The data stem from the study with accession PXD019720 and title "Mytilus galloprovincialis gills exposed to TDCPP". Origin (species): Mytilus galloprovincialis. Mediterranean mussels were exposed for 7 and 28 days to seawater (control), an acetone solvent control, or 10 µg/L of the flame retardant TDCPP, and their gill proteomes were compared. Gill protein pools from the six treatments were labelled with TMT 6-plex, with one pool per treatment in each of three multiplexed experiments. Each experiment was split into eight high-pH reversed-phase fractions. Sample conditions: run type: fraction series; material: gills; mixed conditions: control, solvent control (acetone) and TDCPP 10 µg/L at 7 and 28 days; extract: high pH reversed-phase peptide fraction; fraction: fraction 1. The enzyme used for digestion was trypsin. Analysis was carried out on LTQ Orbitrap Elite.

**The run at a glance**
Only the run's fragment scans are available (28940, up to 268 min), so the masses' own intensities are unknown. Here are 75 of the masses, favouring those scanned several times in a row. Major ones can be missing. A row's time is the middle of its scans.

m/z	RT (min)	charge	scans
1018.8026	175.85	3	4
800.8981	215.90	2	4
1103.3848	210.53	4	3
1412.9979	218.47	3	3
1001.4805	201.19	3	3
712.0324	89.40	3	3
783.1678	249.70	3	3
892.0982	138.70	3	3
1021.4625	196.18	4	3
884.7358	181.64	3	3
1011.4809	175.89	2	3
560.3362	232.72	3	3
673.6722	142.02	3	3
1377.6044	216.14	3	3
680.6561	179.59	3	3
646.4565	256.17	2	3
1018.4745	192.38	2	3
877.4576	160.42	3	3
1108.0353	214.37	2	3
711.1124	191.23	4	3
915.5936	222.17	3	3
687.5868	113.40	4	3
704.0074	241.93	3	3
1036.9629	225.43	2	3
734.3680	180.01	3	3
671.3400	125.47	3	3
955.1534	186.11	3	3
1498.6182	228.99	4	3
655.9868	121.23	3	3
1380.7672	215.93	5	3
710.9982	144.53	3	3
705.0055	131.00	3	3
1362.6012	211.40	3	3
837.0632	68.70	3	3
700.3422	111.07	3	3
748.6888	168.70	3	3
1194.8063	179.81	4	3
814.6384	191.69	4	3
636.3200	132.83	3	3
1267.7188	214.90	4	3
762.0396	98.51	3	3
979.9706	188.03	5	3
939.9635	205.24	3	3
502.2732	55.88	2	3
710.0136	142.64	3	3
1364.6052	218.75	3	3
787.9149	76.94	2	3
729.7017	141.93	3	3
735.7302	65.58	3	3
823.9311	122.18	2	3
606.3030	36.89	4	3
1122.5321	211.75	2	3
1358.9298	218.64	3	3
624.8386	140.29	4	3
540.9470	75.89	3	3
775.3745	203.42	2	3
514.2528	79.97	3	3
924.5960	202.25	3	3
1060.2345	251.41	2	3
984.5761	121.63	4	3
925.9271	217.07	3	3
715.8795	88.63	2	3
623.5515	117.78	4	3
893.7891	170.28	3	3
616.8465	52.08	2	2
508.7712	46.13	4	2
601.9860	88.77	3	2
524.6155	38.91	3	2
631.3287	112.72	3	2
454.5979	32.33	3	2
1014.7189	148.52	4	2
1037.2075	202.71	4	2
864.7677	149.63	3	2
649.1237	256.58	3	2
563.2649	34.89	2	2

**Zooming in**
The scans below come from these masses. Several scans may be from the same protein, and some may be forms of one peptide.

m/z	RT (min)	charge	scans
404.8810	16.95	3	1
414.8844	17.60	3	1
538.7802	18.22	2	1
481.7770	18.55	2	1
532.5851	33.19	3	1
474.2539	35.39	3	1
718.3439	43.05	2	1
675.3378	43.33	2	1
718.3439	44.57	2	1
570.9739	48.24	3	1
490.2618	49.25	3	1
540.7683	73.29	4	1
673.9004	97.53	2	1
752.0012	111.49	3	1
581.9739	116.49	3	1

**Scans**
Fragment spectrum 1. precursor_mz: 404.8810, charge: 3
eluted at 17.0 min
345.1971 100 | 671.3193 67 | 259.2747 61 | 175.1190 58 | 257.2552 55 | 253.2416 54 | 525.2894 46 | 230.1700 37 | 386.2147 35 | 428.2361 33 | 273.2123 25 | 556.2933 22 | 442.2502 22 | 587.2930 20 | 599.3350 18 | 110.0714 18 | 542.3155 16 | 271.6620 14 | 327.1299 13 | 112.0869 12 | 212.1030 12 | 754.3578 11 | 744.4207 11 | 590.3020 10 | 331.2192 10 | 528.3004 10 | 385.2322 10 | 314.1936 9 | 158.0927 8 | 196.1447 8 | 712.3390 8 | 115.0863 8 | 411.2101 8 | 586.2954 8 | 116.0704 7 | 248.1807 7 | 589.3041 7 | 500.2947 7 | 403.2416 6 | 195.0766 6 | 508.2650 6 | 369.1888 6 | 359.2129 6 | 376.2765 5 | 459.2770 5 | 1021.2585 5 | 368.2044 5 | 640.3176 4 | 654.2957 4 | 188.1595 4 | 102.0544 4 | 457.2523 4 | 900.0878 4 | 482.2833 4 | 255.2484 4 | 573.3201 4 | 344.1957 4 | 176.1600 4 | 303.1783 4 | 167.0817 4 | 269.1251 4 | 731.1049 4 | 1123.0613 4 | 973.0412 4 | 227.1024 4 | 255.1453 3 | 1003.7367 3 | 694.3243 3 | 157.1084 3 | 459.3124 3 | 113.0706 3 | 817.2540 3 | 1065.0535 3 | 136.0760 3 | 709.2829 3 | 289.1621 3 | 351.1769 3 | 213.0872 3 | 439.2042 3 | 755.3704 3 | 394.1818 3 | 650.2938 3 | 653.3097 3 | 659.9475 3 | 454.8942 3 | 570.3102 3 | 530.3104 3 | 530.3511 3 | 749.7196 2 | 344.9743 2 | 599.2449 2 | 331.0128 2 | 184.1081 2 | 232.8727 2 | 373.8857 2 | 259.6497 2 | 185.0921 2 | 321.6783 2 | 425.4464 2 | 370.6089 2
Candidate: [TMT6plex]-DPNDPNRR - 0.99
Protein: Uncharacterized protein (MGAL_10B084930, A0A8B6HA86)
What each peak is: 345.20 is b_1, 671.32 is b_4, 175.12 is y_1, 525.29 is y_4-NH3, 230.17 is whole tag, 428.24 is y_3-NH3, 556.29 is b_3, 442.25 is b_2, 542.32 is y_4, 271.66 is y_4++, 327.13 is internal PND, 112.09 is imm. R-NH3, 754.36 is y_6-NH3, 331.22 is y_2, 528.30 is a_3, 314.19 is y_2-NH3, 158.09 is y_1-NH3, 368.20 is internal PNR, 640.32 is y_5-NH3, 654.30 is b_4-NH3, 694.32 is internal PNDPNR, 157.11 is y_1-H2O, 653.31 is b_4-H2O

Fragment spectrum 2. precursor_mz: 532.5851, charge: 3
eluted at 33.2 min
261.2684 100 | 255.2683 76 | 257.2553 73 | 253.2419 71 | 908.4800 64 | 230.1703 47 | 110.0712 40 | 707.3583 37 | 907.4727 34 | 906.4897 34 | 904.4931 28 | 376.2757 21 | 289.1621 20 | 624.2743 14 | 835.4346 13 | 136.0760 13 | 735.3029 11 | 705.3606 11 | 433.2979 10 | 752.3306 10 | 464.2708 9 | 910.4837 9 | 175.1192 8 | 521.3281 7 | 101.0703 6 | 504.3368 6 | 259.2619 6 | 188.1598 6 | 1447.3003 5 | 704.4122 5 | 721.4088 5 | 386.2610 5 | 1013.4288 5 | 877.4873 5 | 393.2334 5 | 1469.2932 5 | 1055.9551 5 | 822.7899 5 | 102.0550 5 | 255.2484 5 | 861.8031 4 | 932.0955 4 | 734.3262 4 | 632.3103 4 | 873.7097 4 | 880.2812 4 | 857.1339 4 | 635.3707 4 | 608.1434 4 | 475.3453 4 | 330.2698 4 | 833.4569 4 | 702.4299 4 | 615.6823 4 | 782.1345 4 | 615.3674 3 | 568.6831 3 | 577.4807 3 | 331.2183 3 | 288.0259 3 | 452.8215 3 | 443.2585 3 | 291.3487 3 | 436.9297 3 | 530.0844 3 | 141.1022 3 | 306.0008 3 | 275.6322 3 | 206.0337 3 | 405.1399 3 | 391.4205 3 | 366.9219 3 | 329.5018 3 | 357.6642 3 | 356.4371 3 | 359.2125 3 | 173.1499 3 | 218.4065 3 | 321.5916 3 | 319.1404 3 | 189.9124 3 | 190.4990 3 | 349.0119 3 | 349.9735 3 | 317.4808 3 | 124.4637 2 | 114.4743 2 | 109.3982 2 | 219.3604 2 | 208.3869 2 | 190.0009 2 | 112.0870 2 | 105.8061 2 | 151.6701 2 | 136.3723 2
Candidate: [TMT6plex]-YAQDHQGYDNR - 0.85; something else - 0.15
Protein: Nesprin-1 (MGAL_10B088968, A0A8B6F2T3)
What each peak is: 230.17 is whole tag, 110.07 is imm. H, 707.36 is b_4, 289.16 is y_2, 624.27 is y_5, 136.08 is imm. Y, 735.30 is y_6-NH3, 752.33 is y_6, 464.27 is b_2, 175.12 is y_1, 101.07 is imm. Q, 393.23 is b_1, 734.33 is y_6-H2O, 112.09 is imm. R-NH3

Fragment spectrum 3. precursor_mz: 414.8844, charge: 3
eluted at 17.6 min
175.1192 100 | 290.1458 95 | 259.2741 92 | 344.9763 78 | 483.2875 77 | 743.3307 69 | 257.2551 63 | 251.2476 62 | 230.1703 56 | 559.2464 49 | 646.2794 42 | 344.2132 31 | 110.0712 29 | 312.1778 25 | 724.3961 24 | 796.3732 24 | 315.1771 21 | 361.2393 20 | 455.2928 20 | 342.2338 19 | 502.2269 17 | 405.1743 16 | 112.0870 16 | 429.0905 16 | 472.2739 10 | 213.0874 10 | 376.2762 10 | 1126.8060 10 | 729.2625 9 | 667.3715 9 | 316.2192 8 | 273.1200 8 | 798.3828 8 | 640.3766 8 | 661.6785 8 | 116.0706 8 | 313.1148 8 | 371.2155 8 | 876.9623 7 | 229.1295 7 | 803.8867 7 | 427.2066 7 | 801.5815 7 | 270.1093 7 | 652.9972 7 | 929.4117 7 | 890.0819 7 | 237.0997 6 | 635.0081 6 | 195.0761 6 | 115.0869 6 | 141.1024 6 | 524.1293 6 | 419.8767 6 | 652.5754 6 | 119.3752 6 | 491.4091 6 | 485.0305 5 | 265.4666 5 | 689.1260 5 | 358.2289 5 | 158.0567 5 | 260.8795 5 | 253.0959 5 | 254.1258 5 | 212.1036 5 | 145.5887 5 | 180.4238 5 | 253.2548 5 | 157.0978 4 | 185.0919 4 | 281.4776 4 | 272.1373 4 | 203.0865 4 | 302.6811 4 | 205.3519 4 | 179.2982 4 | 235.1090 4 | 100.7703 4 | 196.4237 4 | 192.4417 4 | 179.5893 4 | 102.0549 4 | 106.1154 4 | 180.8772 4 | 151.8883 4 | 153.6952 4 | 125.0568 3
Candidate: [TMT6plex]-NRPSGPDDR - 0.99
Protein: Uncharacterized protein (MGAL_10B084930, A0A8B6HA86)
What each peak is: 175.12 is y_1, 290.15 is y_2, 483.29 is b_2-NH3, 743.33 is y_7, 230.17 is whole tag, 559.25 is y_5, 646.28 is y_6, 344.21 is b_1, 724.40 is b_5-NH3, 502.23 is y_4, 405.17 is y_3, 112.09 is imm. R-NH3, 667.37 is b_4-NH3, 316.22 is a_1, 273.12 is y_2-NH3, 371.22 is b_5++, 270.11 is internal GPD, 272.14 is y_2-H2O

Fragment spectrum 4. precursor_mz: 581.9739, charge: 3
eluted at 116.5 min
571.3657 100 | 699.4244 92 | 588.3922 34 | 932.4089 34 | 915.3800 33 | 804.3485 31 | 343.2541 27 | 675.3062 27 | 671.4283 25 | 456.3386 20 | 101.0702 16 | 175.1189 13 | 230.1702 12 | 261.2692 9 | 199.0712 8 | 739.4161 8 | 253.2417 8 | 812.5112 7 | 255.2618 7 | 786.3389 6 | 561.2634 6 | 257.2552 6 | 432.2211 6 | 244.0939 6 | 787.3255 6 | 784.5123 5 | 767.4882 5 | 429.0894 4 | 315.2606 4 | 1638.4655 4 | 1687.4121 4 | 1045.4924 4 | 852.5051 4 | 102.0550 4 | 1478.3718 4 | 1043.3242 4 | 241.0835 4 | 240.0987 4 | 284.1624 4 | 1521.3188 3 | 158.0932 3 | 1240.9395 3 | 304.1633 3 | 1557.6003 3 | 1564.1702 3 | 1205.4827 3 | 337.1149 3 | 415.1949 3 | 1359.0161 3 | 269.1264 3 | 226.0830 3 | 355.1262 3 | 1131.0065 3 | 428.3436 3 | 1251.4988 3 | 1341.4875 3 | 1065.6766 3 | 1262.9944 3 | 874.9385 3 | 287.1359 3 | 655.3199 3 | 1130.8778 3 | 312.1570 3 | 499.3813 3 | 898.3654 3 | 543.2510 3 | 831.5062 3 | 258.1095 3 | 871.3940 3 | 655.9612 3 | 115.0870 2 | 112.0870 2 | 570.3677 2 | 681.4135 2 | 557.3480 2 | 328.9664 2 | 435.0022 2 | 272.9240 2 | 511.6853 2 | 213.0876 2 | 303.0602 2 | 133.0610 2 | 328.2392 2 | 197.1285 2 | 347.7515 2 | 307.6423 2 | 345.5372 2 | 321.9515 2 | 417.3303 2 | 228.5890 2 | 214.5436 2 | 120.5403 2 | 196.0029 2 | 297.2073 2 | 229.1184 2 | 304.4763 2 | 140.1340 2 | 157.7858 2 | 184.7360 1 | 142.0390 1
Candidate: [TMT6plex]-LLDQIQENEQER - 0.99
Protein: Cilia- and flagella-associated protein 45 (MGAL_10B036346, A0A8B6EZW6)
What each peak is: 571.37 is b_3, 699.42 is b_4, 932.41 is y_7, 915.38 is y_7-NH3, 804.35 is y_6, 343.25 is b_1, 675.31 is y_5, 671.43 is a_4, 456.34 is b_2, 101.07 is imm. Q, 175.12 is y_1, 230.17 is whole tag, 812.51 is b_5, 786.34 is y_6-H2O, 561.26 is y_4, 432.22 is y_3, 244.09 is internal DQ, 787.33 is y_6-NH3, 784.51 is a_5, 315.26 is a_1, 1045.49 is y_8, 102.06 is imm. E, 240.10 is internal QE-H2O, 158.09 is y_1-NH3, 304.16 is y_2, 415.19 is y_3-NH3, 428.34 is a_2, 287.14 is y_2-NH3, 543.25 is y_4-H2O, 258.11 is internal QE, 112.09 is imm. R-NH3, 681.41 is b_4-H2O, 229.12 is internal LD

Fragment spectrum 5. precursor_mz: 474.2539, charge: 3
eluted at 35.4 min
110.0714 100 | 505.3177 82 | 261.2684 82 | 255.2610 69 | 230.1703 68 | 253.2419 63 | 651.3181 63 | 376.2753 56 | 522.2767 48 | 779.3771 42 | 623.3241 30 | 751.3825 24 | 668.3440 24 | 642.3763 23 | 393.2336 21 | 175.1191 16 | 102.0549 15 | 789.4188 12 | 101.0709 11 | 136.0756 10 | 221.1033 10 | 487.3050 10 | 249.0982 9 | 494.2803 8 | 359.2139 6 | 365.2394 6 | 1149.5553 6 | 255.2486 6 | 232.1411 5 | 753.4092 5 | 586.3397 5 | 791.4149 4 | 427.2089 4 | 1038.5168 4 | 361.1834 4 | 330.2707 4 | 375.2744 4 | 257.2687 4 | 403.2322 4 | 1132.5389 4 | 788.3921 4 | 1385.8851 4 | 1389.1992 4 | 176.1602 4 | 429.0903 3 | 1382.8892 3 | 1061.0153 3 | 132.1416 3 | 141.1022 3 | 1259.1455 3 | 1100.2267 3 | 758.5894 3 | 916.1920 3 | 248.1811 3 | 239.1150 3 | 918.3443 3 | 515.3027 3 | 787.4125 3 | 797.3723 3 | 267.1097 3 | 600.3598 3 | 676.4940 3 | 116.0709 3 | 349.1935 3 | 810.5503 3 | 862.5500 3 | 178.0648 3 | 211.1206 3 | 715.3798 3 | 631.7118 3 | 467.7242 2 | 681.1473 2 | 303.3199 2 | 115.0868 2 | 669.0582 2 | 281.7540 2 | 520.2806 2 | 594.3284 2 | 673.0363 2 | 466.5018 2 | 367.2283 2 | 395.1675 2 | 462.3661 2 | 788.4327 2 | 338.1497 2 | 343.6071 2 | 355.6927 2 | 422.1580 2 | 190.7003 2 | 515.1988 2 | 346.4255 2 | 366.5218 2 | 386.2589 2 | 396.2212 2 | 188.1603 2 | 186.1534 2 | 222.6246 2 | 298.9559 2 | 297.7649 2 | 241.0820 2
Candidate: [TMT6plex]-YEEQHEK[TMT6plex] - 0.85; something else - 0.15
Protein: Nesprin-1 (MGAL_10B088968, A0A8B6F2T3)
What each peak is: 110.07 is imm. H, 505.32 is y_2, 230.17 is whole tag, 651.32 is b_3, 376.28 is y_1, 522.28 is b_2, 779.38 is b_4, 623.32 is a_3, 751.38 is a_4, 642.38 is y_3, 393.23 is b_1, 102.05 is imm. E, 101.07 is imm. Q, 136.08 is imm. Y, 487.31 is y_2-H2O, 249.10 is internal HE-H2O, 494.28 is a_2, 365.24 is a_1, 753.41 is y_4-NH3, 239.12 is internal HE-CO, 267.11 is internal HE, 395.17 is internal EQH

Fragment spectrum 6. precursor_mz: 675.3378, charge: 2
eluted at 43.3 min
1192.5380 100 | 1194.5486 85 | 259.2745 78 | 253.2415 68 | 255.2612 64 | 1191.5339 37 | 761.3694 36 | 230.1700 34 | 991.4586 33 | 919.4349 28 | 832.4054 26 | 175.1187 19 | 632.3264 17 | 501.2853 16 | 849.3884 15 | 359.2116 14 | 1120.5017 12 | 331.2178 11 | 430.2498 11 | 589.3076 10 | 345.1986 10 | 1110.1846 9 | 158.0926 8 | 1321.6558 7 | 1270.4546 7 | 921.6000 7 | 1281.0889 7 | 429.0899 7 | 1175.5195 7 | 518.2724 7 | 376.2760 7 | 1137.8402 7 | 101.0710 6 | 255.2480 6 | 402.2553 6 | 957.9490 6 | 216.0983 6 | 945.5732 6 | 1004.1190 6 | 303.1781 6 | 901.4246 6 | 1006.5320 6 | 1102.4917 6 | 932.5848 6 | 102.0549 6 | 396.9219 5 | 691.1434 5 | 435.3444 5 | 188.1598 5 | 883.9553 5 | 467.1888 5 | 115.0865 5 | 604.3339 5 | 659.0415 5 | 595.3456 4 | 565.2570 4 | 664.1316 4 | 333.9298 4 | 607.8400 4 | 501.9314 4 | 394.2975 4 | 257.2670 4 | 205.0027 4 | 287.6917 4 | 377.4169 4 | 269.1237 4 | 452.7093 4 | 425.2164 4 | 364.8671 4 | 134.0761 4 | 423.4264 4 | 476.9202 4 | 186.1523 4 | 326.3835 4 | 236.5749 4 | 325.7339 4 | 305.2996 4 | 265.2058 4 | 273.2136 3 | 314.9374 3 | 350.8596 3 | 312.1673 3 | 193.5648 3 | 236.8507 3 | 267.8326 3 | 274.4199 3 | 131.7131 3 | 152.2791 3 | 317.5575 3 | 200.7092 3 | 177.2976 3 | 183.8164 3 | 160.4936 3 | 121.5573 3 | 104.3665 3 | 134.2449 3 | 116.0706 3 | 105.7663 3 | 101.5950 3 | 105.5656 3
Candidate: [TMT6plex]-EAAMEASQQR - 0.99
Protein: Cilia- and flagella-associated protein 45 (MGAL_10B036346, A0A8B6EZW6)
What each peak is: 761.37 is b_5, 230.17 is whole tag, 991.46 is y_9, 919.43 is b_7, 832.41 is b_6, 175.12 is y_1, 632.33 is b_4, 501.29 is b_3, 849.39 is y_7, 359.21 is b_1, 331.22 is a_1, 430.25 is b_2, 589.31 is y_5, 158.09 is y_1-NH3, 518.27 is y_4, 101.07 is imm. Q, 402.26 is a_2, 303.18 is y_2, 901.42 is b_7-H2O, 102.05 is imm. E, 604.33 is a_4

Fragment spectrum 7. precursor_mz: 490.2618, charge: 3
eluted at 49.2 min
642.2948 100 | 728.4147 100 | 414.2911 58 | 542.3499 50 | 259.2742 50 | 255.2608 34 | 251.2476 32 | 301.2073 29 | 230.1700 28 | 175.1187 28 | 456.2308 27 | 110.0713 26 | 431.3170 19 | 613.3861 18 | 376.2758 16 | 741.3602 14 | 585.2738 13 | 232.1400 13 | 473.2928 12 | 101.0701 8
Candidate: [TMT6plex]-ALQADVGEGSHR - 0.99
Protein: Nesprin-1 (MGAL_10B088968, A0A8B6F2T3)
What each peak is: 642.29 is y_6, 728.41 is b_5, 414.29 is b_2, 542.35 is b_3, 301.21 is b_1, 230.17 is whole tag, 175.12 is y_1, 456.23 is y_4, 110.07 is imm. H, 613.39 is b_4, 741.36 is y_7, 585.27 is y_5, 101.07 is imm. Q

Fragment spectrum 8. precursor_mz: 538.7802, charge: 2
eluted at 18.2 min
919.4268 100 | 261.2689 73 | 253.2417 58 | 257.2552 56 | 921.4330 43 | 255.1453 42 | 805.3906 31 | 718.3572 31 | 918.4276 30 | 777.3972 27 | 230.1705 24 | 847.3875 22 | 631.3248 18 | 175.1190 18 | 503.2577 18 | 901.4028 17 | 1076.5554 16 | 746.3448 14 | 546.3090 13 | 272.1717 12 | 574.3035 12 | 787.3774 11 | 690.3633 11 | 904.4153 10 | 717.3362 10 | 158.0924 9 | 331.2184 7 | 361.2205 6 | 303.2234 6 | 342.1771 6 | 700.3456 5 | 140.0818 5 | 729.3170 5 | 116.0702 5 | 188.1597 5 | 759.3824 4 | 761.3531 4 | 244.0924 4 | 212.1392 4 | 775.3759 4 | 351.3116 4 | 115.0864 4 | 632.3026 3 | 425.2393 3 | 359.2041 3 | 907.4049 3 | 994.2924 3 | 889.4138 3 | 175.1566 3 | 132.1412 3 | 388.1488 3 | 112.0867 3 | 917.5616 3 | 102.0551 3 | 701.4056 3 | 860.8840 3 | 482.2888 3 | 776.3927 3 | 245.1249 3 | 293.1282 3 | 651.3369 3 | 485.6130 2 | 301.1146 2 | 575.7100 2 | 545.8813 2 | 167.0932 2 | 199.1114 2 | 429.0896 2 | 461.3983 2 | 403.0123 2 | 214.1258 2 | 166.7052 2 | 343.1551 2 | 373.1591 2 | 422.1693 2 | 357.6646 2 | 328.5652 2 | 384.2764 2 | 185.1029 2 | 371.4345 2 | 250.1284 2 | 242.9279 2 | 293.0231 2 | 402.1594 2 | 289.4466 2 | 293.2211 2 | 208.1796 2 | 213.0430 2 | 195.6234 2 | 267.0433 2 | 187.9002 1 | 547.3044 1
Candidate: [TMT6plex]-TNEGSSPR - 0.99
Protein: Uncharacterized protein (MGAL_10B010067, A0A8B6D076)
What each peak is: 255.15 is y_2-NH3, 805.39 is b_6, 718.36 is b_5, 777.40 is a_6, 230.17 is whole tag, 631.32 is b_4, 175.12 is y_1, 503.26 is y_5, 1076.56 is precursor, 746.34 is y_7, 546.31 is a_3, 272.17 is y_2, 574.30 is b_3, 787.38 is b_6-H2O, 690.36 is a_5, 158.09 is y_1-NH3, 331.22 is b_1, 303.22 is a_1, 342.18 is y_3-NH3, 700.35 is b_5-H2O, 729.32 is y_7-NH3, 632.30 is y_6, 359.20 is y_3, 388.15 is internal NEGS, 112.09 is imm. R-NH3, 102.06 is imm. E, 301.11 is internal NEG

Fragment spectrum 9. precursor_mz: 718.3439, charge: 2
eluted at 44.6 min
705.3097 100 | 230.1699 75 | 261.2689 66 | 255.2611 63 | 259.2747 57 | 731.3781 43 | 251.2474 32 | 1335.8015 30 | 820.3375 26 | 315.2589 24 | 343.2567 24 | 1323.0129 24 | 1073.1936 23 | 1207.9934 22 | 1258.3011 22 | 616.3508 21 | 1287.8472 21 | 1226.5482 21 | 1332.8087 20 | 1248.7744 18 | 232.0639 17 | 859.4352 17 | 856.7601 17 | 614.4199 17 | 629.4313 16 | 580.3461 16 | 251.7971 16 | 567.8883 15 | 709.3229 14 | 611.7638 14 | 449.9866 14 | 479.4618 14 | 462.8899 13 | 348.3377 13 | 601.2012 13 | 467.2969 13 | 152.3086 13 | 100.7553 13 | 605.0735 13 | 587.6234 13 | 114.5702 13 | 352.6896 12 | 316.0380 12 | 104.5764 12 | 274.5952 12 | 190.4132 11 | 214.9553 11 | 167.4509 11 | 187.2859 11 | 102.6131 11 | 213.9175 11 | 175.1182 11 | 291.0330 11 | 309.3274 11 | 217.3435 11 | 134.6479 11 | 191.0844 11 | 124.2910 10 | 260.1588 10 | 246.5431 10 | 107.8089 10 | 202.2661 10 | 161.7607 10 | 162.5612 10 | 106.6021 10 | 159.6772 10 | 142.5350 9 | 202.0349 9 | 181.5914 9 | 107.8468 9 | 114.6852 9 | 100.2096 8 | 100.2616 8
Candidate: [TMT6plex]-ITGDN[Deamidated]QNC[Carbamidomethyl]QR - 0.99
Protein: Far upstream element-binding protein (MGAL_10B027877, A0A8B6FWW3)
What each peak is: 705.31 is y_5, 230.17 is whole tag, 731.38 is b_5, 820.34 is y_6, 315.26 is a_1, 343.26 is b_1, 616.35 is b_4, 859.44 is b_6, 175.12 is y_1

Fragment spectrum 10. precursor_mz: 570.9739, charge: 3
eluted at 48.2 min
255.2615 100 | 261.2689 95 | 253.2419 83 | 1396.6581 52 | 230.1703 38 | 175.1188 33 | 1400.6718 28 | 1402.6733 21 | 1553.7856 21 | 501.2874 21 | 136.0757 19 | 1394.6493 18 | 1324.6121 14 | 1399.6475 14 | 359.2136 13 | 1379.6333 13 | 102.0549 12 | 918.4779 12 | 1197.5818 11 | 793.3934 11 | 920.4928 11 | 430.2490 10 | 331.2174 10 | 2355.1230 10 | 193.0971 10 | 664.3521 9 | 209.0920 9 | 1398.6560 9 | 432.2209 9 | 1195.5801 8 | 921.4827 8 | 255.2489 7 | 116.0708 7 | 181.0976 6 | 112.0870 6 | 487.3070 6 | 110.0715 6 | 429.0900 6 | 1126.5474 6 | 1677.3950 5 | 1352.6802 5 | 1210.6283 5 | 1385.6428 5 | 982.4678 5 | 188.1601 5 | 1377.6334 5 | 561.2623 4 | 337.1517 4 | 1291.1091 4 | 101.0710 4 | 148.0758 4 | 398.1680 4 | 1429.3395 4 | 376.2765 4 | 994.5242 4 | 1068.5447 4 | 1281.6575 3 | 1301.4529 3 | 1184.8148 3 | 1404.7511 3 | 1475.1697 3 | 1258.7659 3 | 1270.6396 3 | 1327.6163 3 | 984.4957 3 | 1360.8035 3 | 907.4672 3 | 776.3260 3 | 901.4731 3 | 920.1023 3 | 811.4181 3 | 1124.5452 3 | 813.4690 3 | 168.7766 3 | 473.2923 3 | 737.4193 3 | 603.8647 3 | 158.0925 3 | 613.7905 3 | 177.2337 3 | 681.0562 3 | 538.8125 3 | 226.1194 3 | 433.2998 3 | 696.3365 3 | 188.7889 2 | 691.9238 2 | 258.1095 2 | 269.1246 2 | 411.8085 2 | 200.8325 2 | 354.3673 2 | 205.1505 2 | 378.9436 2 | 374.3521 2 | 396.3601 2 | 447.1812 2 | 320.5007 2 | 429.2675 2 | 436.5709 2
Candidate: [TMT6plex]-EAAYEK[TMT6plex]EQER - 0.99
Protein: Cilia- and flagella-associated protein 45 (MGAL_10B036346, A0A8B6EZW6)
What each peak is: 230.17 is whole tag, 175.12 is y_1, 501.29 is b_3, 136.08 is imm. Y, 359.21 is b_1, 102.05 is imm. E, 793.39 is b_5, 430.25 is b_2, 331.22 is a_1, 664.35 is b_4, 432.22 is y_3, 112.09 is imm. R-NH3, 1210.63 is y_7, 561.26 is y_4, 101.07 is imm. Q, 1281.66 is y_8, 473.29 is a_3, 158.09 is y_1-NH3

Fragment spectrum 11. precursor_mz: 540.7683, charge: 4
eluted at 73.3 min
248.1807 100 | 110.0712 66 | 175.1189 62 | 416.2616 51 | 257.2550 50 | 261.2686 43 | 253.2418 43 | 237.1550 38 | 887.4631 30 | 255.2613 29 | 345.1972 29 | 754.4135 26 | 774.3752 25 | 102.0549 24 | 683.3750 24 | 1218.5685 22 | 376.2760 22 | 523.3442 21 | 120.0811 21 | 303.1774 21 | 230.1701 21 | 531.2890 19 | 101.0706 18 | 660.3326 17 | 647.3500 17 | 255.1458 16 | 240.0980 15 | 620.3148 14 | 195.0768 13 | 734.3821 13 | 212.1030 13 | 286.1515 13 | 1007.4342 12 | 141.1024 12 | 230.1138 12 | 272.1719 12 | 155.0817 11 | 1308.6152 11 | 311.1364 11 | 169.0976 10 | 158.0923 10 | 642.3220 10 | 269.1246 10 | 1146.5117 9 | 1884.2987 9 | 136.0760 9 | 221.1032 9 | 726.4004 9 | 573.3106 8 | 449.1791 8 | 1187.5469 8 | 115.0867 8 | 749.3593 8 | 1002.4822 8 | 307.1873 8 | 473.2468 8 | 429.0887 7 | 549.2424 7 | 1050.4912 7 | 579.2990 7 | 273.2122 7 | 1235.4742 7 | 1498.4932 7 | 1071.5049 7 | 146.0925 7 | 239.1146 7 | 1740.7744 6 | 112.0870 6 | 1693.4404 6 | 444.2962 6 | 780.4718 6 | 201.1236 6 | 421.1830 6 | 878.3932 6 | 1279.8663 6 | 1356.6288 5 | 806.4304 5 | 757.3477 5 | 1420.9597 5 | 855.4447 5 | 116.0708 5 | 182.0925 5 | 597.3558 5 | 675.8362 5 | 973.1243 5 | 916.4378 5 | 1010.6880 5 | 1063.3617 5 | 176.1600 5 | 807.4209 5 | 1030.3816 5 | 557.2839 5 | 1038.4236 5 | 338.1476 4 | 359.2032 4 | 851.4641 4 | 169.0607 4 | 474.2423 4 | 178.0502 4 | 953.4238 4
Candidate: [TMT6plex]-TQQAEHFSDLNEDIQR - 0.99
Protein: Nesprin-1 (MGAL_10B088968, A0A8B6F2T3)
What each peak is: 110.07 is imm. H, 175.12 is y_1, 416.26 is y_3, 887.46 is y_7, 774.38 is y_6, 102.05 is imm. E, 1218.57 is y_10-H2O, 120.08 is imm. F, 303.18 is y_2, 230.17 is whole tag, 531.29 is y_4, 101.07 is imm. Q, 660.33 is y_5, 286.15 is y_2-NH3, 158.09 is y_1-NH3, 642.32 is y_5-H2O, 1002.48 is y_8, 1071.50 is y_9-H2O, 112.09 is imm. R-NH3, 1356.63 is y_11-NH3, 757.35 is y_6-NH3, 338.15 is internal AEH

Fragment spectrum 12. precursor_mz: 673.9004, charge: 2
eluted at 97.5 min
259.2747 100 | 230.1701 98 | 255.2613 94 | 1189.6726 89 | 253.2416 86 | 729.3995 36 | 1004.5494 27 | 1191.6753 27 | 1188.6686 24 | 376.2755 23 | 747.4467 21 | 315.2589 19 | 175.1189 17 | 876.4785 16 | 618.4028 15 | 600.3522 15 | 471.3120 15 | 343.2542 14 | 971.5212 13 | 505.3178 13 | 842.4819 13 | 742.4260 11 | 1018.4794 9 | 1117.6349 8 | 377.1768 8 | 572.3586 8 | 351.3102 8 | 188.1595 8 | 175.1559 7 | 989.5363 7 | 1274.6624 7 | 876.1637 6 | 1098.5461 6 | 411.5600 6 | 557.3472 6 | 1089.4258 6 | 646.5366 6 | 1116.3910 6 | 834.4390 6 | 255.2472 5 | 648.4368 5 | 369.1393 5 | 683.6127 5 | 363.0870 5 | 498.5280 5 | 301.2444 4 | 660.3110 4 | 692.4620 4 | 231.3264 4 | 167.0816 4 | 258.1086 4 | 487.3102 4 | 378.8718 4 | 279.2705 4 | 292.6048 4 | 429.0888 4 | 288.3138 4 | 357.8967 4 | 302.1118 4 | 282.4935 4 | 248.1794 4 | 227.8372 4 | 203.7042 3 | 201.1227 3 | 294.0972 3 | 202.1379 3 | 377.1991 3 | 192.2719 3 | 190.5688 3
Candidate: [TMT6plex]-IQEEIEK[TMT6plex] - 0.90; [TMT6plex]-LQEELEK[TMT6plex] - 0.10
Leucine and isoleucine cannot be told apart here.
Protein: Cilia- and flagella-associated protein 45 (MGAL_10B036346, A0A8B6EZW6)
What each peak is, taking the likeliest candidate: 230.17 is whole tag, 729.40 is b_4, 1004.55 is y_6, 376.28 is y_1, 747.45 is y_4, 315.26 is a_1, 876.48 is y_5, 618.40 is y_3, 600.35 is b_3, 471.31 is b_2, 343.25 is b_1, 971.52 is b_6, 505.32 is y_2, 842.48 is b_5, 572.36 is a_3, 487.31 is y_2-H2O

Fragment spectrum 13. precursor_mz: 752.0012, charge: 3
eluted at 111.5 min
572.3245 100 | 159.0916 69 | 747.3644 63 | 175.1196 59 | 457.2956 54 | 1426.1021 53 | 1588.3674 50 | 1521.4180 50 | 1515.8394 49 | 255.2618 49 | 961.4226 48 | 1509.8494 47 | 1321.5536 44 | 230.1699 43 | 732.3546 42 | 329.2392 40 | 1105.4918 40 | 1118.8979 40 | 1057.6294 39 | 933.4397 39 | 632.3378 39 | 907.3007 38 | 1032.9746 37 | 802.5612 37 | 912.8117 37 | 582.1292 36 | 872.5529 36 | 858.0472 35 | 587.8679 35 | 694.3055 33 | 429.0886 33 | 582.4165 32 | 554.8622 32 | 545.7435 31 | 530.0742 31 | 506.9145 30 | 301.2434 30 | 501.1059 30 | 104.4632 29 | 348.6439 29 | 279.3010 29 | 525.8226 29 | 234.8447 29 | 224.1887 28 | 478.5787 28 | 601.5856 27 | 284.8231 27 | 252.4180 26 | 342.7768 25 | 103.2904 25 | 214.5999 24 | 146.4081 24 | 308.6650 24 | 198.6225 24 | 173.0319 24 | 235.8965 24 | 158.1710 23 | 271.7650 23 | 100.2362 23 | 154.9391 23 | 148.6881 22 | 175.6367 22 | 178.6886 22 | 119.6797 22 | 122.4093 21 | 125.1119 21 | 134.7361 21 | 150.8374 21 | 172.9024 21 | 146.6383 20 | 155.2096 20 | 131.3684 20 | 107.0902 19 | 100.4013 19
Candidate: [TMT6plex]-VQDC[Carbamidomethyl]NDTSGDWDTIQDR - 0.99
Protein: Nesprin-1 (MGAL_10B088968, A0A8B6F2T3)
What each peak is: 572.32 is b_3, 159.09 is imm. W, 747.36 is y_6, 175.12 is y_1, 457.30 is b_2, 961.42 is b_6, 1321.55 is b_10, 230.17 is whole tag, 732.35 is b_4, 329.24 is b_1, 1105.49 is y_9, 933.44 is y_7, 632.34 is y_5, 301.24 is a_1

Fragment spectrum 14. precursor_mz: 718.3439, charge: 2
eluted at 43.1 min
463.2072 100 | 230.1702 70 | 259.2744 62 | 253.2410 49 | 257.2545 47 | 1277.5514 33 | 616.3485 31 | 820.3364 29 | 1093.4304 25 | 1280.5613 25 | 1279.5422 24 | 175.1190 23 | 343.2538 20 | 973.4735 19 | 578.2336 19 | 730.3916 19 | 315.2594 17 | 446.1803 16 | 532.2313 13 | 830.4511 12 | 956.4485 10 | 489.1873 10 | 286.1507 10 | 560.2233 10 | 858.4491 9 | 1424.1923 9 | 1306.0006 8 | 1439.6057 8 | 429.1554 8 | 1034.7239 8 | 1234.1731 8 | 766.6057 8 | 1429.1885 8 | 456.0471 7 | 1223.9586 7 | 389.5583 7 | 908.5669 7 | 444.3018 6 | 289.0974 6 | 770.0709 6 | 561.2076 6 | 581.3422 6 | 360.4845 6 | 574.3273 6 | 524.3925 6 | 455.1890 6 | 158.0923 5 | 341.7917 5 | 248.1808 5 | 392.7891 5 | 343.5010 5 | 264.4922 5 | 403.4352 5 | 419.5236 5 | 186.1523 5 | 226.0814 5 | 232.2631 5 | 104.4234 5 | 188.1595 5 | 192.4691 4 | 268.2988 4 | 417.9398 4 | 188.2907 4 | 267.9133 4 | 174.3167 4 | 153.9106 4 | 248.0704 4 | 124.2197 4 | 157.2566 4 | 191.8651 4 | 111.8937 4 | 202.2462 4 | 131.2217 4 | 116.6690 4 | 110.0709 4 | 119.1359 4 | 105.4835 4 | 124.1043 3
The same precursor as scan 9, but 2 min earlier. A modification may sit on another residue here, which would move the fragments between the two sites. Shared peaks include scan 9's b_1, b_4, y_1 and y_6.
Candidate: [TMT6plex]-ITGDNQN[Deamidated]C[Carbamidomethyl]QR - 0.99
Protein: Far upstream element-binding protein (MGAL_10B027877, A0A8B6FWW3)
What each peak is: 463.21 is y_3, 230.17 is whole tag, 616.35 is b_4, 820.34 is y_6, 1093.43 is y_9, 175.12 is y_1, 343.25 is b_1, 973.47 is b_7, 578.23 is y_4, 730.39 is b_5, 315.26 is a_1, 446.18 is y_3-NH3, 830.45 is a_6, 956.45 is b_7-NH3, 286.15 is y_2-NH3, 560.22 is y_4-H2O, 858.45 is b_6, 444.30 is b_2, 561.21 is y_4-NH3, 158.09 is y_1-NH3

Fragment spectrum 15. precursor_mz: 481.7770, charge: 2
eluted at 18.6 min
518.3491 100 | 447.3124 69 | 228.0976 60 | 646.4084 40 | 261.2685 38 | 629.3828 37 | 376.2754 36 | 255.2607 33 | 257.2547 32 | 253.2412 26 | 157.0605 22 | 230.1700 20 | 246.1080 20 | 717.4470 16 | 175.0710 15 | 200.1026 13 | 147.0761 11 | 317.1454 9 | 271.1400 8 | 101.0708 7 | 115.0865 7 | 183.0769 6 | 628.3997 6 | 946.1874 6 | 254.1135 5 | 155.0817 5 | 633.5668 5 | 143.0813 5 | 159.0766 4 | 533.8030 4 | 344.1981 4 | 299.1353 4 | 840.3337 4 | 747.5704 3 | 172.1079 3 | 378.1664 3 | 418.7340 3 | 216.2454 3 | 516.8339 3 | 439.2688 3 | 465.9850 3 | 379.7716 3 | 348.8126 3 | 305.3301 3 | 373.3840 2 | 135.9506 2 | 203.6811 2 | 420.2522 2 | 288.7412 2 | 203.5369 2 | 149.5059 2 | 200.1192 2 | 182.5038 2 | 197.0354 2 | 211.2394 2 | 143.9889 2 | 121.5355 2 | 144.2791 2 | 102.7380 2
Candidate: SSAAQAAK[TMT6plex] - 0.99
Protein: Far upstream element-binding protein (MGAL_10B027877, A0A8B6FWW3)
What each peak is: 518.35 is y_3, 447.31 is y_2, 228.10 is b_3-H2O, 646.41 is y_4, 629.38 is y_4-NH3, 376.28 is y_1, 157.06 is b_2-H2O, 230.17 is whole tag, 246.11 is b_3, 717.45 is y_5, 175.07 is b_2, 200.10 is internal AQ, 147.08 is a_2, 317.15 is b_4, 271.14 is internal AAQ, 101.07 is imm. Q, 115.09 is internal AA-CO, 628.40 is y_4-H2O, 143.08 is internal AA, 159.08 is internal SA, 299.14 is b_4-H2O, 172.11 is internal AQ-CO

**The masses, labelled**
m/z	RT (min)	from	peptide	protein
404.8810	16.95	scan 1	[TMT6plex]-DPNDPNRR	Uncharacterized protein (A0A8B6HA86)
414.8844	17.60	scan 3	[TMT6plex]-NRPSGPDDR	Uncharacterized protein (A0A8B6HA86)
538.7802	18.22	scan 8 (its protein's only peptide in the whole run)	[TMT6plex]-TNEGSSPR	Uncharacterized protein (A0A8B6D076) (rests on one peptide)
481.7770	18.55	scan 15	SSAAQAAK[TMT6plex]	Far upstream element-binding protein (A0A8B6FWW3)
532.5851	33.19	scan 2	[TMT6plex]-YAQDHQGYDNR	Nesprin-1 (A0A8B6F2T3)
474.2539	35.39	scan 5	[TMT6plex]-YEEQHEK[TMT6plex]	Nesprin-1 (A0A8B6F2T3)
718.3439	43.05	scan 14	[TMT6plex]-ITGDNQN[Deamidated]C[Carbamidomethyl]QR	Far upstream element-binding protein (A0A8B6FWW3)
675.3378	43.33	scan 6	[TMT6plex]-EAAMEASQQR	Cilia- and flagella-associated protein 45 (A0A8B6EZW6)
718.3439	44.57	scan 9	[TMT6plex]-ITGDN[Deamidated]QNC[Carbamidomethyl]QR	Far upstream element-binding protein (A0A8B6FWW3)
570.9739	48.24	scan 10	[TMT6plex]-EAAYEK[TMT6plex]EQER	Cilia- and flagella-associated protein 45 (A0A8B6EZW6)
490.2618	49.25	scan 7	[TMT6plex]-ALQADVGEGSHR	Nesprin-1 (A0A8B6F2T3)
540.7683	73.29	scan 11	[TMT6plex]-TQQAEHFSDLNEDIQR	Nesprin-1 (A0A8B6F2T3)
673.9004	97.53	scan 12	[TMT6plex]-IQEEIEK[TMT6plex]	Cilia- and flagella-associated protein 45 (A0A8B6EZW6)
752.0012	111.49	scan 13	[TMT6plex]-VQDC[Carbamidomethyl]NDTSGDWDTIQDR	Nesprin-1 (A0A8B6F2T3)
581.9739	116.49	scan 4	[TMT6plex]-LLDQIQENEQER	Cilia- and flagella-associated protein 45 (A0A8B6EZW6)

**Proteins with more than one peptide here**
- Scans 1 and 3: 2 peptides of Uncharacterized protein (MGAL_10B084930, A0A8B6HA86). These scans cover residues 222-230 and 258-265 of its 373 residues.
- Scans 2, 5, 7, 11 and 13: 5 peptides of Nesprin-1 (MGAL_10B088968, A0A8B6F2T3). These scans cover residues 209-224, 1128-1138, 1459-1465, 2432-2443 and 3029-3045 of its 3531 residues.
- Scans 4, 6, 10 and 12: 4 peptides of Cilia- and flagella-associated protein 45 (MGAL_10B036346, A0A8B6EZW6). These scans cover residues 146-155, 252-258, 271-282 and 361-370 of its 560 residues.
- Scans 9, 14 and 15: 2 peptides of Far upstream element-binding protein (MGAL_10B027877, A0A8B6FWW3). These scans cover residues 68-75 and 262-271 of its 727 residues.